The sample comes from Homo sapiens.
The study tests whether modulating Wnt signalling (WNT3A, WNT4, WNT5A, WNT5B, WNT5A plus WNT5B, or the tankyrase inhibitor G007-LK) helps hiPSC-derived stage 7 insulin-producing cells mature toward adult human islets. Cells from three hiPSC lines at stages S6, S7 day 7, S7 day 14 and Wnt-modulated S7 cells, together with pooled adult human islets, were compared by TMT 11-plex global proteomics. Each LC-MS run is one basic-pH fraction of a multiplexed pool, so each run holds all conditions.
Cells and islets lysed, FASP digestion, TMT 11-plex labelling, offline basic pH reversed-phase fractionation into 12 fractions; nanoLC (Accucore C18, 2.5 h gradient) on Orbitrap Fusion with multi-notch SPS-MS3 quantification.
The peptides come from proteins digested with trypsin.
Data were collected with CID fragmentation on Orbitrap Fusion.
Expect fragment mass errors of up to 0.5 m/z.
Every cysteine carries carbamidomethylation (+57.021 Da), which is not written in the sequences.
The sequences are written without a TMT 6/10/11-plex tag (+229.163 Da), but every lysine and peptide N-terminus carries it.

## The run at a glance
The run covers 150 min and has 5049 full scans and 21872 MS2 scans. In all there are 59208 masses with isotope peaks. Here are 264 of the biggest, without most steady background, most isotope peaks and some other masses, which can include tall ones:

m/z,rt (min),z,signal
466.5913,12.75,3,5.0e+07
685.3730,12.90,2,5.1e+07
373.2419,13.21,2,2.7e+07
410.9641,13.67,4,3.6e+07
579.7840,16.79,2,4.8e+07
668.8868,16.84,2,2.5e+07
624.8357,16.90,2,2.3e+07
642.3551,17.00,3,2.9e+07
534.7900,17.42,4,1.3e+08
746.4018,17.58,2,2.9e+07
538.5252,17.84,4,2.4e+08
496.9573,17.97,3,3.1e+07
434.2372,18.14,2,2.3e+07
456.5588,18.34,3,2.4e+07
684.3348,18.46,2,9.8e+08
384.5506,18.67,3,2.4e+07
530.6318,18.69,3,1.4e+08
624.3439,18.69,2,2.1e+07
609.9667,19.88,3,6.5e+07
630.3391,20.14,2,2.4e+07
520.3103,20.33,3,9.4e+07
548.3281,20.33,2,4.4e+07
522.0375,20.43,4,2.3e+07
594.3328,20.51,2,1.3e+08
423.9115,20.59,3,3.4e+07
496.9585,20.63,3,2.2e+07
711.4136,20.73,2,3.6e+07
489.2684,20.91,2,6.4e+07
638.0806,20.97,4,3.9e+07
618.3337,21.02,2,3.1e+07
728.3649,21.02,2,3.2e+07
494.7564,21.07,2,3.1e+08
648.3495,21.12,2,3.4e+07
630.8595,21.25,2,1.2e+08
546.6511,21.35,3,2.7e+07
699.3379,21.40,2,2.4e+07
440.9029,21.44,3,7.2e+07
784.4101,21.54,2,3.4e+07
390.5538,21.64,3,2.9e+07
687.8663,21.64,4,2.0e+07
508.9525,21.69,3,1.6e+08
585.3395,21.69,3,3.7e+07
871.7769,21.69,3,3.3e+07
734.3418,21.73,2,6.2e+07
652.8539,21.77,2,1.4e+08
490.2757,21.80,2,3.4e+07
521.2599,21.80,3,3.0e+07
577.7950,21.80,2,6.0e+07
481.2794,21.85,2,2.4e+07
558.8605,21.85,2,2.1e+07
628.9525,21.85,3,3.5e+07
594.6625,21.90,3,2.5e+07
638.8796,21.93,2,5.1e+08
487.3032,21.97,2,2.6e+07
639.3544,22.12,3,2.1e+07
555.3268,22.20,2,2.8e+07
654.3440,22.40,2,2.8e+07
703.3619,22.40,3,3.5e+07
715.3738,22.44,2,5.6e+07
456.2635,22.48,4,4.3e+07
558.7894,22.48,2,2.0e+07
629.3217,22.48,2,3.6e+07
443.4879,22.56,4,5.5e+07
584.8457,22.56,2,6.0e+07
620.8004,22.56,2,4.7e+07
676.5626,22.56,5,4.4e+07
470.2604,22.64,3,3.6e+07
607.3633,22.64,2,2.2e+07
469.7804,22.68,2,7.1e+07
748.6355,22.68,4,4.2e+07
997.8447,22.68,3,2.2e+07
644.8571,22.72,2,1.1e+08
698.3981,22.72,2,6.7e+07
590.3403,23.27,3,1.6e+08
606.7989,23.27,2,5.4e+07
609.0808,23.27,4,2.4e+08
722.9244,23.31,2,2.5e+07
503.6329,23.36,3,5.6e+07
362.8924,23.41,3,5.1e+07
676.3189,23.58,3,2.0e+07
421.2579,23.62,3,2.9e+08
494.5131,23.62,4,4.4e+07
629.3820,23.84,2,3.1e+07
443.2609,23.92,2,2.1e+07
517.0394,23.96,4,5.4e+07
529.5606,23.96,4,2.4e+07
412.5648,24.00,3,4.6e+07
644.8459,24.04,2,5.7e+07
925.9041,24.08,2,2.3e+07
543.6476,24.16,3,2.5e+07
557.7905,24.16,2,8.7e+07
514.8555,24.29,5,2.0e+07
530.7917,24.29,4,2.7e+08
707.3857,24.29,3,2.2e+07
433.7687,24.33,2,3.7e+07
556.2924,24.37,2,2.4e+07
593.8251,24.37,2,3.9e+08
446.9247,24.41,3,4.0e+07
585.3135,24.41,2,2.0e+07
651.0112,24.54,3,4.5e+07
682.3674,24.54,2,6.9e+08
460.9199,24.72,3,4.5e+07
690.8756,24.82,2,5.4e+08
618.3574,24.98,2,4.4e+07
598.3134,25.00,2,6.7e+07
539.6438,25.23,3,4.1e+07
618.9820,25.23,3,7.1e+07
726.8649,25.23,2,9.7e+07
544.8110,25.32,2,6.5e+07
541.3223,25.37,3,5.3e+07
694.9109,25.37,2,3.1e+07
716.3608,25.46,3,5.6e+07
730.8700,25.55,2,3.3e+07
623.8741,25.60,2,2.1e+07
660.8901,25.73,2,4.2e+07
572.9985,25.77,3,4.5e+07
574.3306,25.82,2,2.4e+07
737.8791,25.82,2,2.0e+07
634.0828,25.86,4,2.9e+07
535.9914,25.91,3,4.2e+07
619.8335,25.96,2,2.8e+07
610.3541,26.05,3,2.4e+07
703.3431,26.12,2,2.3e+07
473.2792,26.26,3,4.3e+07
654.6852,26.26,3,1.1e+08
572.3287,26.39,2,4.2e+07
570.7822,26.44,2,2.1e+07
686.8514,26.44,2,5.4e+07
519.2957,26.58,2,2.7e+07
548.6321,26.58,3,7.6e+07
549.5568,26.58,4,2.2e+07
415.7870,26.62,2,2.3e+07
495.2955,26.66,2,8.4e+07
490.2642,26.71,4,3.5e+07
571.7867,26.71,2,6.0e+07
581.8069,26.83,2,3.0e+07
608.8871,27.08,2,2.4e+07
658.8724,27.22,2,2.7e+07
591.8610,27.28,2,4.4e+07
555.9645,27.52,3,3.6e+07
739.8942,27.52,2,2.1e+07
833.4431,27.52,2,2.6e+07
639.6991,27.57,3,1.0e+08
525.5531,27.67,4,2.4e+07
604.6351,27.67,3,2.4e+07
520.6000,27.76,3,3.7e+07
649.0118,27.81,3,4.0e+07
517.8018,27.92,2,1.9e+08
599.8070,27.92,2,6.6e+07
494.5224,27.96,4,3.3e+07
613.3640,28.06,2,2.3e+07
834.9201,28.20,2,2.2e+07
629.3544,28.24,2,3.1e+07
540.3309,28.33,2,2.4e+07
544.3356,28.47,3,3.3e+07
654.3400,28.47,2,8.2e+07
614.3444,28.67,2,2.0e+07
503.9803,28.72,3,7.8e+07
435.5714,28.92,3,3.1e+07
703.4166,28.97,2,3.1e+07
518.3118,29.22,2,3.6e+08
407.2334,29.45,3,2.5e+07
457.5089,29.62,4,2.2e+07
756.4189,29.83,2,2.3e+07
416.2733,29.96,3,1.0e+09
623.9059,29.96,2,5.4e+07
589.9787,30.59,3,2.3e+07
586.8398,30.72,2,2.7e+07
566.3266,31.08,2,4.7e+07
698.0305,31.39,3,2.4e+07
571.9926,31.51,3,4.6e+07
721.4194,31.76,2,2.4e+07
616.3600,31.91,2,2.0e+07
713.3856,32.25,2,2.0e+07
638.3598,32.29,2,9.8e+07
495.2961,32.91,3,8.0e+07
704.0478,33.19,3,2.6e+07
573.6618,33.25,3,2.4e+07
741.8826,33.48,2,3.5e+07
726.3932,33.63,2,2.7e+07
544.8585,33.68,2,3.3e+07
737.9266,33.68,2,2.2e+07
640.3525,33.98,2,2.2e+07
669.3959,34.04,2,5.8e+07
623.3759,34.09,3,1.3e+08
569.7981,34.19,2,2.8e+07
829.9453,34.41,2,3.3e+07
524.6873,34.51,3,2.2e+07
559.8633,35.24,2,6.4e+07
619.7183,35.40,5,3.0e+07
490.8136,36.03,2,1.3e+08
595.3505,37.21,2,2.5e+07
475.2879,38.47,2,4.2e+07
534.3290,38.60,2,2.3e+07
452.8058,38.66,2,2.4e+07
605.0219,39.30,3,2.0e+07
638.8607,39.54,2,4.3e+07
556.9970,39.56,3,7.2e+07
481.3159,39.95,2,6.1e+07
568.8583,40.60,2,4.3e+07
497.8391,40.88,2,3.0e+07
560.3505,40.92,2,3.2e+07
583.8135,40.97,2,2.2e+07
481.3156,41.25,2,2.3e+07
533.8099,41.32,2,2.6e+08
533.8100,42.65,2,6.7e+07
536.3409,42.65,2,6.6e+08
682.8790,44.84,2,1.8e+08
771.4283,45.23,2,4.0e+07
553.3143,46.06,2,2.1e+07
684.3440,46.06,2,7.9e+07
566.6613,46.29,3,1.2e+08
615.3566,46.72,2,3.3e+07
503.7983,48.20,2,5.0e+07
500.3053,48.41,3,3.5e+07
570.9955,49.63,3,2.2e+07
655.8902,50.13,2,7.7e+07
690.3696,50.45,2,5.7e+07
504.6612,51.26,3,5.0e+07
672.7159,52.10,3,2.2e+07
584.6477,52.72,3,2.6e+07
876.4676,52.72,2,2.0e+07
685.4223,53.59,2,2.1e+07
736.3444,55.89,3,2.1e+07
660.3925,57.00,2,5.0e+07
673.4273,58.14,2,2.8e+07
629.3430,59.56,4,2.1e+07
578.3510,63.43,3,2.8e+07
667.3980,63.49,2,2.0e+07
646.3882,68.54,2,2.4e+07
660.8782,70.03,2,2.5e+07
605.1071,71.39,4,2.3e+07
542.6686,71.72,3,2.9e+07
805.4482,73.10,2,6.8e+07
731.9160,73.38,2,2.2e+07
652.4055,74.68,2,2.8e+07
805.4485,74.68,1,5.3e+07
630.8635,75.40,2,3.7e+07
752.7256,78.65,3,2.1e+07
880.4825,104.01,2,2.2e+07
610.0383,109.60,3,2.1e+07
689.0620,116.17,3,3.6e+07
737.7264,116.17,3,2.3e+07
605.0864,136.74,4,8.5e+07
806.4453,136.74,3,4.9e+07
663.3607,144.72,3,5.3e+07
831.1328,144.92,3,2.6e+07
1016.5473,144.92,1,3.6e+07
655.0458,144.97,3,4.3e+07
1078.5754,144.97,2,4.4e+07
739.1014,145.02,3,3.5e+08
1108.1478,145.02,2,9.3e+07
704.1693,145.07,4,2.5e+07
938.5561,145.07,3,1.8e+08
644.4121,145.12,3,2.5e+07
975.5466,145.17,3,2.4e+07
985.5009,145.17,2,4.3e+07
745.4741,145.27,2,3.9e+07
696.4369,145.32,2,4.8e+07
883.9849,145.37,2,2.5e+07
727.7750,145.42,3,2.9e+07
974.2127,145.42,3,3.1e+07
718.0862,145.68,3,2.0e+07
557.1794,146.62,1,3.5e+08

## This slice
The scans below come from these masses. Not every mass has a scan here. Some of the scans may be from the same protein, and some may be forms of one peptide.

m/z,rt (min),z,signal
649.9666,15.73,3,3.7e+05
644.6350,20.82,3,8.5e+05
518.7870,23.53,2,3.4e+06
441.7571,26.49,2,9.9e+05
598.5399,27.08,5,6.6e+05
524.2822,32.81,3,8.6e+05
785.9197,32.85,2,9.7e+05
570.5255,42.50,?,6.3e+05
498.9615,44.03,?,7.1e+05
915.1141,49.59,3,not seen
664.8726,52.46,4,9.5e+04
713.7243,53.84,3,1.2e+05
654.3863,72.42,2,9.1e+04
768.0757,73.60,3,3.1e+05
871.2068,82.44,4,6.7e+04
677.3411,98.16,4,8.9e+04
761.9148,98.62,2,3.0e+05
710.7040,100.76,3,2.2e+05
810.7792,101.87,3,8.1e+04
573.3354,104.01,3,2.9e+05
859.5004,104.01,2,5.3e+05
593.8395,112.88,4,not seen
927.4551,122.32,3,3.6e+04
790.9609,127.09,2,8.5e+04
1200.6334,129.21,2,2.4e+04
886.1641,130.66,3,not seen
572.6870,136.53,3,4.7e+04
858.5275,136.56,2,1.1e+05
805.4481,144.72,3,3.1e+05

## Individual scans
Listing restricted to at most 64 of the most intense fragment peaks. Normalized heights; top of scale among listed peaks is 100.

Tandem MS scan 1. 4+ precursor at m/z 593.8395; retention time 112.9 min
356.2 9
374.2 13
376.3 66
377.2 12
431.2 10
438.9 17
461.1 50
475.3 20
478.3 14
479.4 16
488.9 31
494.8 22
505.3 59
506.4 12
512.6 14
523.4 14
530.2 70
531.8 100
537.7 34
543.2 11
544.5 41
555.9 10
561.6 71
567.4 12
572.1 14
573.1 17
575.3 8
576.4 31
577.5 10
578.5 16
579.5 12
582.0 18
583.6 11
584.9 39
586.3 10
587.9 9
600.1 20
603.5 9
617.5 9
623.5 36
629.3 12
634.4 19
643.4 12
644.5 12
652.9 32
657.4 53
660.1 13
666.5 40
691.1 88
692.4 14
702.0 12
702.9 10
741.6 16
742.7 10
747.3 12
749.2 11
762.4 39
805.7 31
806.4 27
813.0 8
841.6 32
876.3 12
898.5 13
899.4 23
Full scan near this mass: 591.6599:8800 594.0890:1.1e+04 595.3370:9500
Peak annotations: y1 at 376.3, y2 at 505.3, y3 at 576.4, y5 at 762.4, y9^2+ at 749.2, b4 at 634.4, b8^2+ at 691.1, b9^2+ at 741.6, b11^2+ at 841.6, y1 iso1 at 377.2, y2 iso1 at 506.4, y3 iso1 at 577.5
Best candidate: GIAYIEFKTEADAEK - 0.99

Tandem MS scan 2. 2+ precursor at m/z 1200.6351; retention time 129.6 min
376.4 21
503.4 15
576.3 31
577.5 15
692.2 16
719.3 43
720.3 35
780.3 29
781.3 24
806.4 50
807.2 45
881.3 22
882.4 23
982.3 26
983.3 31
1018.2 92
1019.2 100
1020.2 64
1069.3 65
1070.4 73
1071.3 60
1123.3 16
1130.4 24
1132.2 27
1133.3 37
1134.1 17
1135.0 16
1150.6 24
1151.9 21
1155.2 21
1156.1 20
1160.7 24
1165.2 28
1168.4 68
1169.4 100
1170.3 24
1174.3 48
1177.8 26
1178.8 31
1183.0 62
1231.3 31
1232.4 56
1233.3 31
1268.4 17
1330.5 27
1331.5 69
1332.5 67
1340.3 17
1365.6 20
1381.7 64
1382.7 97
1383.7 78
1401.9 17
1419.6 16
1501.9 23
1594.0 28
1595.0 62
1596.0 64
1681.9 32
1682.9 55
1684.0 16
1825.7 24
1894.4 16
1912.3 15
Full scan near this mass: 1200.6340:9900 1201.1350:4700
Peak annotations: y3 at 576.3, y5 at 780.3, y6 at 881.3, y7 at 982.3, y8 at 1069.3, y9 at 1168.4, y11 at 1381.7, b2 at 503.4, b4 at 719.3, b5 at 806.4, b7 at 1018.2, b8 at 1132.2, b9 at 1231.3, b10 at 1330.5, y9-H2O at 1150.6, y3 iso1 at 577.5
Best candidate: LCSESPDNVVSTTGFSIK at M+1 - 0.75; alternatively LCSESPDN(deam)VVSTTGFSIK - 0.25
The extra dalton could be deamidation or an isotope peak.

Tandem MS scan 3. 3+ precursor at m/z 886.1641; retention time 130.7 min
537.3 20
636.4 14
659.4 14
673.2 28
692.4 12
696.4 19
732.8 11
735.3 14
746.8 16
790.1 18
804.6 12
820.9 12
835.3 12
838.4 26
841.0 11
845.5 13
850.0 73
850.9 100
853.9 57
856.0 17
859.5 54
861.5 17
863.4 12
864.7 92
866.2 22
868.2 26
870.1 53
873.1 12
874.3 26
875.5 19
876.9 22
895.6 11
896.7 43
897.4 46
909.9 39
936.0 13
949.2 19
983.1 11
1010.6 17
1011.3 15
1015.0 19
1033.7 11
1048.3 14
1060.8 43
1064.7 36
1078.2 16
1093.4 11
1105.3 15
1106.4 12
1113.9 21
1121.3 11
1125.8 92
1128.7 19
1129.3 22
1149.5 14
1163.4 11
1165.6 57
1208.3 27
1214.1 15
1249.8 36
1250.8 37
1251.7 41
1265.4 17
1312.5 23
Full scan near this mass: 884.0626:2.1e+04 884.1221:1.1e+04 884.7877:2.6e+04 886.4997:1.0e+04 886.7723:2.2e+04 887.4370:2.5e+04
Peak annotations: y8 at 838.4, y16^2+ at 897.4, y18^2+ at 1011.3, y19^2+ at 1060.8, y20^2+ at 1129.3, b3 at 537.3, b4 at 636.4, b5 at 735.3, b6 at 864.7, b10^2+ at 696.4, b13^2+ at 853.9, b14^2+ at 909.9, b16^2+ at 1015.0, b17^2+ at 1064.7, b19^2+ at 1149.5
Best candidate: GLHVVEIREECGPLPIVVASPR - 0.99

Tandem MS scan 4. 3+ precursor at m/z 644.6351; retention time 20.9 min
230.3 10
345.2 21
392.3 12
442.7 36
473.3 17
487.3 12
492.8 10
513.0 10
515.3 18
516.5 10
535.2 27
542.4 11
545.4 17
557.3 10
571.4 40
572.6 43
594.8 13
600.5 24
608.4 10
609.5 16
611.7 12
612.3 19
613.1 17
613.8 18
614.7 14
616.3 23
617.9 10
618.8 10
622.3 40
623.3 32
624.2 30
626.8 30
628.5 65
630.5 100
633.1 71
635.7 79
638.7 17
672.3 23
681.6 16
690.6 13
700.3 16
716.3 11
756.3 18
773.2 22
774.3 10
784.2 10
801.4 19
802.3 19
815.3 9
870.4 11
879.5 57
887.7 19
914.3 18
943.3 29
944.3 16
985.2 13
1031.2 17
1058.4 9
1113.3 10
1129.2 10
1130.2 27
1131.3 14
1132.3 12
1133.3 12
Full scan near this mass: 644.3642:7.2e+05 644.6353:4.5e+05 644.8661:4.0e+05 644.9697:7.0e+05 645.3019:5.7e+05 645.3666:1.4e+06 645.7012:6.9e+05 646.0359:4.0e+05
Peak annotations: y4 at 535.2, y5 at 672.3, y6 at 773.2, y11^2+ at 681.6, b3 at 571.4, b9^2+ at 630.5, b13^2+ at 879.5, b11^2+ or y6-NH3 at 756.3, prec-H2O^3+ at 638.7, y6 iso1 at 774.3
Best candidate: LVEACNDQTHNMDR - 0.99

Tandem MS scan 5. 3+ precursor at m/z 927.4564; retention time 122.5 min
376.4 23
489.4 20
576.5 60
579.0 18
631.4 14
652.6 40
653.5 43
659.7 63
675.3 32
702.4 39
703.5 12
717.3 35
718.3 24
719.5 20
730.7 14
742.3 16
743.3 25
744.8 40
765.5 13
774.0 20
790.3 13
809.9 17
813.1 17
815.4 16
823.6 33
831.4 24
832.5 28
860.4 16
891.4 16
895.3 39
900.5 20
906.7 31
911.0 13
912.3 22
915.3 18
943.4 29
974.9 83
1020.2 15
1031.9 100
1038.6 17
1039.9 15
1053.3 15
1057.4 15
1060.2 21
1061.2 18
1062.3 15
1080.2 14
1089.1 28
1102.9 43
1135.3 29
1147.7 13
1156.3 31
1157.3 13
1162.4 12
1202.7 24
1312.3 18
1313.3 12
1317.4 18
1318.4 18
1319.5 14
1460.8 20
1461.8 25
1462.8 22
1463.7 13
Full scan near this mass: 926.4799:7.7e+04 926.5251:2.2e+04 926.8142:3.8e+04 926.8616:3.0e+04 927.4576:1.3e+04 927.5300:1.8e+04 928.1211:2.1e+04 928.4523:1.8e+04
Peak annotations: y1 at 376.4, y2 at 489.4, y3 at 576.5, y4 at 675.3, y5 at 790.3, y7 at 1020.2, y8 at 1135.3, y12^2+ at 813.1, y16^2+ at 1039.9, b3 at 631.4, b4 at 702.4, b5 at 815.4, b6 at 943.4, b7 at 1057.4, b8 at 1156.3, b11^2+ at 774.0, b12^2+ at 823.6, b16^2+ at 1053.3, b17^2+ at 1102.9, b4 iso1 at 703.5, b8 iso1 at 1157.3
Best candidate: CQLALQNVCDDVDN(deam)DDVSLK - 0.80

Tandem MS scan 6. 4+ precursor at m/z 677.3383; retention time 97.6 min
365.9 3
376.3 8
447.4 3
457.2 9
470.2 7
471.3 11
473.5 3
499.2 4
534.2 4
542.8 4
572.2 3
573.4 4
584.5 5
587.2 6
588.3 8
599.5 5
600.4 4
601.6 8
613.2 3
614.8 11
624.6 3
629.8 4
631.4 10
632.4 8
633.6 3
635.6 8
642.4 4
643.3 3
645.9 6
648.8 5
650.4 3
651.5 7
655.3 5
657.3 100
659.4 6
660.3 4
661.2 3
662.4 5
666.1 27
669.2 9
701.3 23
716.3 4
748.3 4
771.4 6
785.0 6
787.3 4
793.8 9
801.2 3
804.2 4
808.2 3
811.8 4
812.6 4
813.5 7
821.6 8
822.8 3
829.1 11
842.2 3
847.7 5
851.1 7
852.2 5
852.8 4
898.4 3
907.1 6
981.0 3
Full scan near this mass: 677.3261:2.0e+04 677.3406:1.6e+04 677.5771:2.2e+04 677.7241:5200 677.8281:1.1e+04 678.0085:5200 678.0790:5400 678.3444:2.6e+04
Peak annotations: no assignments
Best candidate: no reliable match

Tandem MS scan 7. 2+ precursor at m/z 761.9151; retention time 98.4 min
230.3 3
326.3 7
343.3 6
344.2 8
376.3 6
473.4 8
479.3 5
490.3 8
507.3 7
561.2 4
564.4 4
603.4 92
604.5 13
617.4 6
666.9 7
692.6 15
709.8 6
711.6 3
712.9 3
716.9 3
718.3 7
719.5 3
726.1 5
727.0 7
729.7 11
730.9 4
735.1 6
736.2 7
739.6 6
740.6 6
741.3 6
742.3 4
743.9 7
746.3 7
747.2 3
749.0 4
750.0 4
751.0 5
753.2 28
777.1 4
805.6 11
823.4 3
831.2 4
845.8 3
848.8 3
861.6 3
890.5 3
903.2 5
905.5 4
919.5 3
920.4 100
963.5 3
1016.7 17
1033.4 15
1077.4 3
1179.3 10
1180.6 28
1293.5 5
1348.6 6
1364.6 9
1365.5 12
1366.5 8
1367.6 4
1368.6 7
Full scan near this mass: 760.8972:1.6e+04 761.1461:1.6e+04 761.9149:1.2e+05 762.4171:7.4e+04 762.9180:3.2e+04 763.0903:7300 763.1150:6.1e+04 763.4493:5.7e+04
Peak annotations: y3 at 343.3, y5 at 603.4, y6 at 718.3, y9 at 1016.7, y10 at 1179.3, b1 at 344.2, b2 at 507.3, b3 at 564.4, b4 at 692.6, b5 at 805.6, b6 at 920.4, b7 at 1033.4, b8 at 1180.6, b10 at 1348.6, y3-NH3 at 326.3, y4-NH3 at 473.4, a2 at 479.3, prec-H2O^2+ at 753.2, y5 iso1 at 604.5, y6 iso1 at 719.5
Best candidate: NYGQLDIFPAR - 0.99

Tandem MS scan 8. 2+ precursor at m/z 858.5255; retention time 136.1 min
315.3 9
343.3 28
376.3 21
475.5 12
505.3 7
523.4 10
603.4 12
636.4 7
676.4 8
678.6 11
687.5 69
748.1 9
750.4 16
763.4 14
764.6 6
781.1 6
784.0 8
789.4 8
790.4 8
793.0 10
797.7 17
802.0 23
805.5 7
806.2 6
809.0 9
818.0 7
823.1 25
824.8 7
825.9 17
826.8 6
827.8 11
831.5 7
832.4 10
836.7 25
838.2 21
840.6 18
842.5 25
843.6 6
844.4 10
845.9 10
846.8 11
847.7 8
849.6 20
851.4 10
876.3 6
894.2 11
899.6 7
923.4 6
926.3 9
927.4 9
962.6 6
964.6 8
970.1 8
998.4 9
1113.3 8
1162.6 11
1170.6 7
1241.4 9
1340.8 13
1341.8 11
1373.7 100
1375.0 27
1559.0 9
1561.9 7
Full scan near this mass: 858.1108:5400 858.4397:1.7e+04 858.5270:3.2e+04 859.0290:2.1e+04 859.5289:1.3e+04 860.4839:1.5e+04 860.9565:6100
Peak annotations: y1 at 376.3, y2 at 475.5, y3 at 603.4, y4 at 750.4, y5 at 851.4, y6 at 964.6, y8 at 1162.6, y11 at 1373.7, y11^2+ at 687.5, b1 at 343.3, b11 at 1340.8, y11-H2O^2+ at 678.6, a1 at 315.3, prec-H2O^2+ at 849.6, b11 iso1 at 1341.8
Best candidate: LPGGPTLTFQVK - 0.99

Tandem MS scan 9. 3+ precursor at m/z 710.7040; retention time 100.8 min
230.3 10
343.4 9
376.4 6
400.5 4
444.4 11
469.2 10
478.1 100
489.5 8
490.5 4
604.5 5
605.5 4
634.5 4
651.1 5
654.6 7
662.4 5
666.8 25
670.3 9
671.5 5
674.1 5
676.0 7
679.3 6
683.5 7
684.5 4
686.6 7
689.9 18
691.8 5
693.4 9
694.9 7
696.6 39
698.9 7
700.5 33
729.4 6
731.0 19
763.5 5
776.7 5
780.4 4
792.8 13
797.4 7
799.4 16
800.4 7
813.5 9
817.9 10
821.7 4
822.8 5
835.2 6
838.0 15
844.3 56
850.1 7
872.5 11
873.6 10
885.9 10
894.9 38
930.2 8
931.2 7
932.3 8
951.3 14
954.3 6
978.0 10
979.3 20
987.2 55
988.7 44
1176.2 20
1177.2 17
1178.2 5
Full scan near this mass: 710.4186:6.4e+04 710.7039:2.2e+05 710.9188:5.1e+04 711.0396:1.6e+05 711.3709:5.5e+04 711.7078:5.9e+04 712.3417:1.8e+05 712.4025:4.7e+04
Peak annotations: y3 at 679.3, y4 at 780.4, y6^2+ at 478.1, y10^2+ at 731.0, y12^2+ at 844.3, y13^2+ at 894.9, b1 at 343.4, b2 at 444.4, b4 at 670.3, b5 at 799.4, b10^2+ at 676.0, y3-NH3 at 662.4, y4-NH3 at 763.5, y9^2+ or b10-H2O^2+ at 666.8, y13-NH3^2+ or y13-H2O^2+ at 885.9, b5 iso1 at 800.4
Best candidate: LTPEEMMDSSTFKR - 0.99

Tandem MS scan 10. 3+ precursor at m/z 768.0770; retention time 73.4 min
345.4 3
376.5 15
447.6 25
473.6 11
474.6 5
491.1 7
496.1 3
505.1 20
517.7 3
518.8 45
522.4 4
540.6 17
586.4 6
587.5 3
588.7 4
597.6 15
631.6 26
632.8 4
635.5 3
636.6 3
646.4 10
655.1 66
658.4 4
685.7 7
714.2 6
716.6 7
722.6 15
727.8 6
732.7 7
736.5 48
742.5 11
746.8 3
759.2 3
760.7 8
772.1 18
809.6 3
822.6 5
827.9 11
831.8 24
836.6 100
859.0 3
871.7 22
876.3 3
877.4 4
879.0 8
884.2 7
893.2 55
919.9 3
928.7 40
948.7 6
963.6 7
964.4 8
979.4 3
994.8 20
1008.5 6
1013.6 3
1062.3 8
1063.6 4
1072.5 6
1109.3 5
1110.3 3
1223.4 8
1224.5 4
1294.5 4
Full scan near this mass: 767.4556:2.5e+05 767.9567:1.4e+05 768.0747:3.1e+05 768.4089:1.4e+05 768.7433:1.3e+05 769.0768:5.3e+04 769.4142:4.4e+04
Peak annotations: y1 at 376.5, y2 at 447.6, y3 at 518.8, y4 at 631.6, y5 at 760.7, y6 at 831.8, y7 at 994.8, y11^2+ at 716.6, y13^2+ at 809.6, b1 at 345.4, b4 at 685.7, b6 at 871.7, b7^2+ at 505.1, b8^2+ at 540.6, b9^2+ at 597.6, b10^2+ at 655.1, b11^2+ at 736.5, b13^2+ at 836.6, b14^2+ at 893.2, b15^2+ at 928.7, b16^2+ at 964.4, b5 or y5-H2O at 742.5, b12^2+ or y12-H2O^2+ at 772.1
Best candidate: DIQVGEHANDYAEIAAK - 0.99

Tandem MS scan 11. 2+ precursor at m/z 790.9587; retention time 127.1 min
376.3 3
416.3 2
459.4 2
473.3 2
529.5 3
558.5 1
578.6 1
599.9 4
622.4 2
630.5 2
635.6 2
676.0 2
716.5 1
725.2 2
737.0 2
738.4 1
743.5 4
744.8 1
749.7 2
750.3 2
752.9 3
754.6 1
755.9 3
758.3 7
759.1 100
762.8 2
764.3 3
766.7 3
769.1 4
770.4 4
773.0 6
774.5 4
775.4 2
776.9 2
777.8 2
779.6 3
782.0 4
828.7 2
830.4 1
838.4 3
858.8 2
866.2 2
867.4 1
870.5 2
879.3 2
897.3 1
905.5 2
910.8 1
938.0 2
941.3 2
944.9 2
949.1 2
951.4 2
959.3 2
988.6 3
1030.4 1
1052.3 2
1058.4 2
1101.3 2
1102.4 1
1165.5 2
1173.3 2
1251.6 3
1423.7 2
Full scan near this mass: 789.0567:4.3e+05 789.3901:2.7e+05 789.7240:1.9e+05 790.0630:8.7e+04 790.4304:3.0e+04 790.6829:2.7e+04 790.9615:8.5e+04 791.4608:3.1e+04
Peak annotations: y1 at 376.3, y5 at 838.4, b2 at 529.5, b3 at 630.5, b4 at 743.5, prec-H2O^2+ at 782.0
Best candidate: WLTLSEVM(ox)K - 0.90

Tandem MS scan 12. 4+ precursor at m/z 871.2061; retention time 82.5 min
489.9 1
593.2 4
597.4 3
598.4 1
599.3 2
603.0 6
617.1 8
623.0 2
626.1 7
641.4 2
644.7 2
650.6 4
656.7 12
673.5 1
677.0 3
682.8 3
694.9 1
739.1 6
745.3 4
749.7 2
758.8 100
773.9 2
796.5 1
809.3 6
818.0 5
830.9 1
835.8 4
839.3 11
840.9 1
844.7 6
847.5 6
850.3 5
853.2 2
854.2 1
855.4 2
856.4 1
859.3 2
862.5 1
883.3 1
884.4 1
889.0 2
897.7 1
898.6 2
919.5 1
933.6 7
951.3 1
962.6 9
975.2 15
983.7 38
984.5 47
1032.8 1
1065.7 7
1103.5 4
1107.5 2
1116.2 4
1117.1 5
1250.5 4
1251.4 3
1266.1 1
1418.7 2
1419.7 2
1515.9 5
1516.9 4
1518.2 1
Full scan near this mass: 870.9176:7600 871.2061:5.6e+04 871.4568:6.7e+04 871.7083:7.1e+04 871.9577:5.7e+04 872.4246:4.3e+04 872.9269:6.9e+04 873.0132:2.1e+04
Peak annotations: y5 at 597.4, y11 at 1250.5, y13 at 1418.7, y14^2+ at 758.8, b6 at 850.3, b12^2+ at 745.3, b13^2+ at 773.9, b14^2+ at 847.5, b17^2+ at 983.7, b17^3+ at 656.7, b26^3+ at 962.6, b17-H2O^2+ or b17-NH3^2+ at 975.2, y5 iso1 at 598.4, y11 iso1 at 1251.4, y13 iso1 at 1419.7
Best candidate: HRGQAAQPEPSTGFTATPPAPDSPQEPLVLR - 0.99

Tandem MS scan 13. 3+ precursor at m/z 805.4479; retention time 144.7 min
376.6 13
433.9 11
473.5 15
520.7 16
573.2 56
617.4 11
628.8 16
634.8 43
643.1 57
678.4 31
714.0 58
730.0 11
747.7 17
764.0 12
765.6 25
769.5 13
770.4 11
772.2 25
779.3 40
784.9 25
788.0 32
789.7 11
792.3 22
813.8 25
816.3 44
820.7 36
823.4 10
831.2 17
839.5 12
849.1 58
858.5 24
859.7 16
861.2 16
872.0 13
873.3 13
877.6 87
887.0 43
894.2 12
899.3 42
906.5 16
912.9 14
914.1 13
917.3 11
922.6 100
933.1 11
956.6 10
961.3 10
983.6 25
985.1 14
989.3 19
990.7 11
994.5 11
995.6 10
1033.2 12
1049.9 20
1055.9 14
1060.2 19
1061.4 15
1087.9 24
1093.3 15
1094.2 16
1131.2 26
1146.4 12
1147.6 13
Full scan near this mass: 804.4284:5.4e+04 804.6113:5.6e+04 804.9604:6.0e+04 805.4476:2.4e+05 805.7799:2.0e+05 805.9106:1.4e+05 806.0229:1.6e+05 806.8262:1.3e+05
Peak annotations: y4 at 643.1, y7 at 989.3, y8 at 1060.2, y9 at 1131.2, y10^2+ at 634.8, b7 at 1033.2, b8 at 1146.4, b12^2+ at 779.3
Best candidate: VGEVYQQLHAAMSQAPVK - 0.90

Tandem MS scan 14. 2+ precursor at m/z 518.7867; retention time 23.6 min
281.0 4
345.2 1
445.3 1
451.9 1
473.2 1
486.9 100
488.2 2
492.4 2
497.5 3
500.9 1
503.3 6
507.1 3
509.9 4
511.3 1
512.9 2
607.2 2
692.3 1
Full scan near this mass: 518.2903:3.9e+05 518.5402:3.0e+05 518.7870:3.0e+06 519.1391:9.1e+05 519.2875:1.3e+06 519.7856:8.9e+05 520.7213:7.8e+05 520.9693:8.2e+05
Peak annotations: b2 at 492.4, prec-H2O^2+ at 509.9
Best candidate: DM(ox)LGSLR - 0.65; alternatively EEGFGLR - 0.05
More than one sequence is compatible with the scan.

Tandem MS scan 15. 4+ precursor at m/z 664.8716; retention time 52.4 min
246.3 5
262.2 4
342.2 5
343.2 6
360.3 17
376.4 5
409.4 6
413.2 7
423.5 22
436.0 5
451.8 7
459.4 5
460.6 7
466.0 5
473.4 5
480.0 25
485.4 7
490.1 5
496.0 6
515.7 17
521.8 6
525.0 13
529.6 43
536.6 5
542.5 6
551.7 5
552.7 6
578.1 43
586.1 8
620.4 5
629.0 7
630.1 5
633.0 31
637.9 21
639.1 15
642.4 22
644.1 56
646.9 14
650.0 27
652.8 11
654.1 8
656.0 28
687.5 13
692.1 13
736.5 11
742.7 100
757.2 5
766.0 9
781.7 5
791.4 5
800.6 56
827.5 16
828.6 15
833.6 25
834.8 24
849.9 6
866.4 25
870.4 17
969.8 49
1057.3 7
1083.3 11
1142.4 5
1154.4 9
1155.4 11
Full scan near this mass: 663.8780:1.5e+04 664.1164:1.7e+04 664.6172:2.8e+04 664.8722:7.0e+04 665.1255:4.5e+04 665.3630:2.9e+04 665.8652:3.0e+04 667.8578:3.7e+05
Peak annotations: y5 at 791.4, y7^2+ at 525.0, y9^2+ at 637.9, y10^2+ at 687.5, y12^2+ at 800.6, y13^2+ at 849.9, b3^2+ at 423.5, b4^2+ at 480.0, b5^2+ at 529.6, b6^2+ at 578.1, b7^2+ at 642.4, b8^2+ at 692.1, b3-H2O at 827.5
Best candidate: EKELVPEVPEEQGSKDR - 0.98

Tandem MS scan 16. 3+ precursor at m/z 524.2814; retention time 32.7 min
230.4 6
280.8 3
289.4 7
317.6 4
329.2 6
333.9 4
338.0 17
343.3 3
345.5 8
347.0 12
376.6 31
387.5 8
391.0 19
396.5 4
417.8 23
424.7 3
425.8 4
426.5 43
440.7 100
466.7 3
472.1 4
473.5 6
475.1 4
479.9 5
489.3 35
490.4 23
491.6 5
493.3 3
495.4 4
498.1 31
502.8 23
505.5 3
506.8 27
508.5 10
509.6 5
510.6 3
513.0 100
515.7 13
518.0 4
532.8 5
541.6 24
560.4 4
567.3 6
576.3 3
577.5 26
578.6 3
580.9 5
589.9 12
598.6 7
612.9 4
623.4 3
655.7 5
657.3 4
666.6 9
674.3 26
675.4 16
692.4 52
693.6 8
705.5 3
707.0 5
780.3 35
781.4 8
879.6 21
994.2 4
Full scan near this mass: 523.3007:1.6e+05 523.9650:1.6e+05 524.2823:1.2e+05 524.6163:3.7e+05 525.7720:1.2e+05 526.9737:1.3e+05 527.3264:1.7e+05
Peak annotations: y1 at 376.6, y3 at 577.5, y4 at 692.4, y4^2+ at 347.0, y5^2+ at 396.5, b1 at 343.3, b3 at 666.6, b4 at 780.3, b4^2+ at 391.0, b5 at 879.6, b5^2+ at 440.7, b6^2+ at 498.1, b7^2+ at 541.6, y3-NH3 at 560.4, y4-H2O^2+ at 338.0, y3 iso1 at 578.6, y4 iso1 at 693.6, b4 iso1 at 781.4
Best candidate: LYCNVDSNK - 0.99

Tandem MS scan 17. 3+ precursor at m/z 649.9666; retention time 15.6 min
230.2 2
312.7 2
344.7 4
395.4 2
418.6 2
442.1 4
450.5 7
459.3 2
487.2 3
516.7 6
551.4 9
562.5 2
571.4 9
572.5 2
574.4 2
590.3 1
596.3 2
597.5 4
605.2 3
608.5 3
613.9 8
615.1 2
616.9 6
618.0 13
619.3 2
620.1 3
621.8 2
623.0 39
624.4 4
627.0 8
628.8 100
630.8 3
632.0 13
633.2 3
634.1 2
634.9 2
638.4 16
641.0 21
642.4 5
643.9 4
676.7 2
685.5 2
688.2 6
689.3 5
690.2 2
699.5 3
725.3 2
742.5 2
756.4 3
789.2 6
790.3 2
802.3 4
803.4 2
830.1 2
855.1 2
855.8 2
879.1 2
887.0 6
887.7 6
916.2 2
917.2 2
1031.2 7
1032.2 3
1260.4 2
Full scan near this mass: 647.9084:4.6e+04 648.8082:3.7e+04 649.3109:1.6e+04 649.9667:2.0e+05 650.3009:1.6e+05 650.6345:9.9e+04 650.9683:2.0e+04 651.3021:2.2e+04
Relative to scan 4, the neutral mass is about 15.99 Da heavier. Recurring here: that scan's b9^2+. Moved by the same mass: that scan's y4 to 551.4, y5 to 688.2, y6 to 789.2.
Peak annotations: y4 at 551.4, y5 at 688.2, y6 at 789.2, y7 at 917.2, b2 at 442.1, b4 at 642.4, b5 at 802.3, b7 at 1031.2, b9 at 1260.4, b9^2+ at 630.8, b10^2+ at 699.5, b11^2+ at 756.4, b12^2+ at 830.1, b3 or b8-H2O^2+ at 571.4, y6 iso1 at 790.3, b5 iso1 at 803.4, b7 iso1 at 1032.2
Best candidate: LVEACNDQTHNM(ox)DR - 0.99

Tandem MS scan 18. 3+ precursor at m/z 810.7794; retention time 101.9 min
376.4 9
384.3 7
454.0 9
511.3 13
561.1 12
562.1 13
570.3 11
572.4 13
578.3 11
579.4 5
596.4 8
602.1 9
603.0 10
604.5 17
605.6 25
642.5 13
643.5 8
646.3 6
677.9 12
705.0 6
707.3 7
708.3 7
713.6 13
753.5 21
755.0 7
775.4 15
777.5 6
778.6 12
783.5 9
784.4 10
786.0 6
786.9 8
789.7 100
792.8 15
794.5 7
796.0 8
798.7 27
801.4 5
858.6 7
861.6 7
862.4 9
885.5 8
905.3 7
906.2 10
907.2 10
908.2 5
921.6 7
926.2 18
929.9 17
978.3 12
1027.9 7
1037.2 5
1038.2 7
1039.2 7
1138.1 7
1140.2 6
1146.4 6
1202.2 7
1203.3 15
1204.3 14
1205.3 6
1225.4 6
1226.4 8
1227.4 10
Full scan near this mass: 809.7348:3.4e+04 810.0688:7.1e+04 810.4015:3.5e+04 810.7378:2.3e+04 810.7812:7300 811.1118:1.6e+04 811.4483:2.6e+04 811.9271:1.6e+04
Peak annotations: y1 at 376.4, y3 at 572.4, y6 at 858.6, b5 at 777.5, b9^2+ at 642.5, b10^2+ at 677.9, b11^2+ at 713.6, b12^2+ at 786.9, b15^2+ at 929.9, y5-H2O at 753.5, b4-H2O at 596.4, b14-H2O^2+ at 885.5
Best candidate: VGEVYQQLHAAM(ox)SQAPVK - 0.99

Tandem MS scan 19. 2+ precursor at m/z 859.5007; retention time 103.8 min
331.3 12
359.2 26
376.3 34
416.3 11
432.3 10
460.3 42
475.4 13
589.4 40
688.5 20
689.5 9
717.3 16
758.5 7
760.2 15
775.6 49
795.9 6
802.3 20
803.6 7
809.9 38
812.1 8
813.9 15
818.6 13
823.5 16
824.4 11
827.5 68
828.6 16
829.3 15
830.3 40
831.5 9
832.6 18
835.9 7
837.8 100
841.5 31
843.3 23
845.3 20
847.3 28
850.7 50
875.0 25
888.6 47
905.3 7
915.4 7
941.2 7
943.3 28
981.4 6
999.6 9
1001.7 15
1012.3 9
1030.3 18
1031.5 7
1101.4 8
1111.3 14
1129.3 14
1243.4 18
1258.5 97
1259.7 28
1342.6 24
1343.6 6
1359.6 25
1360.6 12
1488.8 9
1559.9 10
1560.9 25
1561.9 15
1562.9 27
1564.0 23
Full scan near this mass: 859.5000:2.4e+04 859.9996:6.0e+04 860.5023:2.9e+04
Peak annotations: y1 at 376.3, y2 at 475.4, y3 at 589.4, y4 at 688.5, y5 at 775.6, y6 at 888.6, y7 at 1001.7, y9 at 1258.5, y10 at 1359.6, b1 at 359.2, b2 at 460.3, b4 at 717.3, b5 at 830.3, b6 at 943.3, y5-NH3 at 758.5, a1 at 331.3, a2 at 432.3, a6 at 915.4, prec-H2O^2+ at 850.7, y4 iso1 at 689.5, b5 iso1 at 831.5, y9 iso1 at 1259.7, y10 iso1 at 1360.6
Best candidate: ETPCILSVNVK - 0.99

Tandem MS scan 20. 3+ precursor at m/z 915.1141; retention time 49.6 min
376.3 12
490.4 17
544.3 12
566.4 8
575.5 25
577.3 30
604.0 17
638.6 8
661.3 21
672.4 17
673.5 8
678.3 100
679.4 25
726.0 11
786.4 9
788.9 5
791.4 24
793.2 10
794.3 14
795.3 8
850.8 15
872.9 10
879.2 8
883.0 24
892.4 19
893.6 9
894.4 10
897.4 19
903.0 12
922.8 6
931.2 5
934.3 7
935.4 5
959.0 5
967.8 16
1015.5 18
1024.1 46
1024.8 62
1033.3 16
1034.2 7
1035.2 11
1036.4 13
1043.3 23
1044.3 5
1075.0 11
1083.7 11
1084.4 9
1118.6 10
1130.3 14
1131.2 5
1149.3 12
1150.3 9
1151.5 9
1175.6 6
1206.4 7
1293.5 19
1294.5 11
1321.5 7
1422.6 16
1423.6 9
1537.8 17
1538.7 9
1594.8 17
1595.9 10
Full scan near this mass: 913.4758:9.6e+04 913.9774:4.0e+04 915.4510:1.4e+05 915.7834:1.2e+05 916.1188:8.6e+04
Peak annotations: y1 at 376.3, y2 at 490.4, y3 at 577.3, y4 at 678.3, y5 at 791.4, y6 at 892.4, y8^2+ at 575.5, y9 at 1206.4, y9^2+ at 604.0, y10 at 1321.5, y11^2+ at 726.0, y13^2+ at 850.8, y16^2+ at 1036.4, b3 at 544.3, b4 at 672.4, b5 at 786.4, b7 at 1043.3, b8 at 1130.3, b9 at 1293.5, b10 at 1422.6, b11 at 1537.8, b12 at 1594.8, b16^2+ at 1033.3, b17^2+ at 1084.4, b6-NH3 at 897.4, b12-H2O^2+ at 788.9, b15-H2O^2+ at 967.8, b16-H2O^2+ at 1024.8, b17-H2O^2+ at 1075.0, b18-H2O^2+ at 1118.6, b19-H2O^2+ at 1175.6, a7 at 1015.5, y10^2+ or y4-NH3 at 661.3, b4 iso1 at 673.5, y4 iso1 at 679.4, b7 iso1 at 1044.3, b8 iso1 at 1131.2, b9 iso1 at 1294.5, b10 iso1 at 1423.6, b11 iso1 at 1538.7, b12 iso1 at 1595.9
Best candidate: NSIQNQESYEDGPCTITSNK - 0.99

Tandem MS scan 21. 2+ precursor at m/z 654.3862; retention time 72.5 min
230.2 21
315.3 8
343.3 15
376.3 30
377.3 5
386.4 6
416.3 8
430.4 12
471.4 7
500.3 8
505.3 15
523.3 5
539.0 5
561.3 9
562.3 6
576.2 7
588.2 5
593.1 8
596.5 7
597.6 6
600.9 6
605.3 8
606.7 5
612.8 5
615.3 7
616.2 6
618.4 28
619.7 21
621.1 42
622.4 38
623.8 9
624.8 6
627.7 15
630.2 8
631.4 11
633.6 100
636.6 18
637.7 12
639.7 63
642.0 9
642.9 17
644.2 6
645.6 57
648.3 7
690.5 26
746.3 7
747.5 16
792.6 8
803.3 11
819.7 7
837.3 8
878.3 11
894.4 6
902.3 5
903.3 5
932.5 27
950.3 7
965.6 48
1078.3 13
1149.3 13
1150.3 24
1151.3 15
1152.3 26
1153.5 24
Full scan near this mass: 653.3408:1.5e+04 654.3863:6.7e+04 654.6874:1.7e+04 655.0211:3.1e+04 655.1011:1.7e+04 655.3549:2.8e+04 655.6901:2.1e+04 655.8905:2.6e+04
Peak annotations: y1 at 376.3, y2 at 505.3, y3 at 618.4, y4 at 747.5, y6 at 965.6, b1 at 343.3, b2 at 430.4, b3 at 561.3, b4 at 690.5, b6 at 932.5, a1 at 315.3, prec-H2O^2+ at 645.6, y1 iso1 at 377.3
Best candidate: LSMEIEK - 0.98

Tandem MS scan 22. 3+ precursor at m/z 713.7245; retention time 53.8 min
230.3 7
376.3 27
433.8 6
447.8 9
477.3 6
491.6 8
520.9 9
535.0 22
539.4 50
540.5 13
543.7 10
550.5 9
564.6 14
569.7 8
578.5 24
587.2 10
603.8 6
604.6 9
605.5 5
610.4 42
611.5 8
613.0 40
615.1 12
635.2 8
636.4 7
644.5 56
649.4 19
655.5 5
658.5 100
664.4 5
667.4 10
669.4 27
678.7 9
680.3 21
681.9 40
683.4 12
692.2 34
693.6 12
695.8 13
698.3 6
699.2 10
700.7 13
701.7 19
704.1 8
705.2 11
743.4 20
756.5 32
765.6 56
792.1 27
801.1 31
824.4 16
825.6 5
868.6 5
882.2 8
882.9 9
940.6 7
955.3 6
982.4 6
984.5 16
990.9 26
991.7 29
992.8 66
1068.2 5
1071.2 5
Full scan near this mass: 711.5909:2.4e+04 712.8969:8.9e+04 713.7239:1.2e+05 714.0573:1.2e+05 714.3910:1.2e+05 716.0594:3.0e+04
Peak annotations: y1 at 376.3, y2 at 539.4, y3 at 610.4, y6 at 984.5, b3^2+ at 447.8, b5^2+ at 535.0, b6^2+ at 578.5, b7^2+ at 658.5, b9^2+ at 765.6, b10^2+ at 801.1, b11^2+ at 882.9, b7-H2O^2+ at 649.4, b9-H2O^2+ at 756.5, b10-H2O^2+ at 792.1, y2 iso1 at 540.5, y3 iso1 at 611.5
Best candidate: KFCSSSCITAYK - 0.99

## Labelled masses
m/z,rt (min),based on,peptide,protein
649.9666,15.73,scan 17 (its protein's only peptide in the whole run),LVEACNDQTHNM(ox)DR,MTMR9 (rests on one peptide)
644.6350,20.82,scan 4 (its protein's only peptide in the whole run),LVEACNDQTHNMDR,MTMR9 (rests on one peptide)
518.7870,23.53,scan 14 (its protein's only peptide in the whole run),DM(ox)LGSLR (uncertain),"CDC42EP4, if the peptide is right (rests on one peptide)"
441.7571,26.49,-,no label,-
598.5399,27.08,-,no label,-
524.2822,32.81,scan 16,LYCNVDSNK,EXOSC10
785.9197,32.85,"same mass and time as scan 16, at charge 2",LYCNVDSNK,EXOSC10
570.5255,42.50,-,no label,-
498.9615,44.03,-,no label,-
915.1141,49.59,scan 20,NSIQNQESYEDGPCTITSNK,TRAPPC8
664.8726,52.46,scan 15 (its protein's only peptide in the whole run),EKELVPEVPEEQGSKDR,MAP1A (rests on one peptide)
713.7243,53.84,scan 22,KFCSSSCITAYK,ZMYM4
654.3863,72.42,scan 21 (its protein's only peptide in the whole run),LSMEIEK,NF2 (rests on one peptide)
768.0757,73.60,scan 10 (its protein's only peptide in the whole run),DIQVGEHANDYAEIAAK,TMED9 (rests on one peptide)
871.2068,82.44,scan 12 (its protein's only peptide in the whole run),HRGQAAQPEPSTGFTATPPAPDSPQEPLVLR,TMUB1 (rests on one peptide)
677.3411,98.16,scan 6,no label,-
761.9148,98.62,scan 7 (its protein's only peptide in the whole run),NYGQLDIFPAR,MUC1 (rests on one peptide)
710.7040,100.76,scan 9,LTPEEMMDSSTFKR,NIPBL
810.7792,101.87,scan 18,VGEVYQQLHAAM(ox)SQAPVK,RHPN2
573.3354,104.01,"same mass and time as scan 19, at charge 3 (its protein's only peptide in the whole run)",ETPCILSVNVK,ATF7IP (rests on one peptide)
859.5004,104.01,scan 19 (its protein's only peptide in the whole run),ETPCILSVNVK,ATF7IP (rests on one peptide)
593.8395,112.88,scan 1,GIAYIEFKTEADAEK,NCL
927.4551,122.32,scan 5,CQLALQNVCDDVDN(deam)DDVSLK (uncertain),"FTO, if the peptide is right"
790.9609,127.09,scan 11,WLTLSEVM(ox)K,RHPN2
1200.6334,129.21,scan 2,LCSESPDNVVSTTGFSIK at M+1 (uncertain),ARL15
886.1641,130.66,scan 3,GLHVVEIREECGPLPIVVASPR,MRPS5
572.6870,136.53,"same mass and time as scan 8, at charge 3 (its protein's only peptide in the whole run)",LPGGPTLTFQVK,PPAN (rests on one peptide)
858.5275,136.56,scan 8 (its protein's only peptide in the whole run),LPGGPTLTFQVK,PPAN (rests on one peptide)
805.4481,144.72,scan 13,VGEVYQQLHAAMSQAPVK,RHPN2

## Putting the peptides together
- Scans 11, 13 and 18: 2 peptides of Rhophilin-2 (RHPN2, Q8IUC4). These scans cover residues 317-334 and 568-576 of its 686 residues.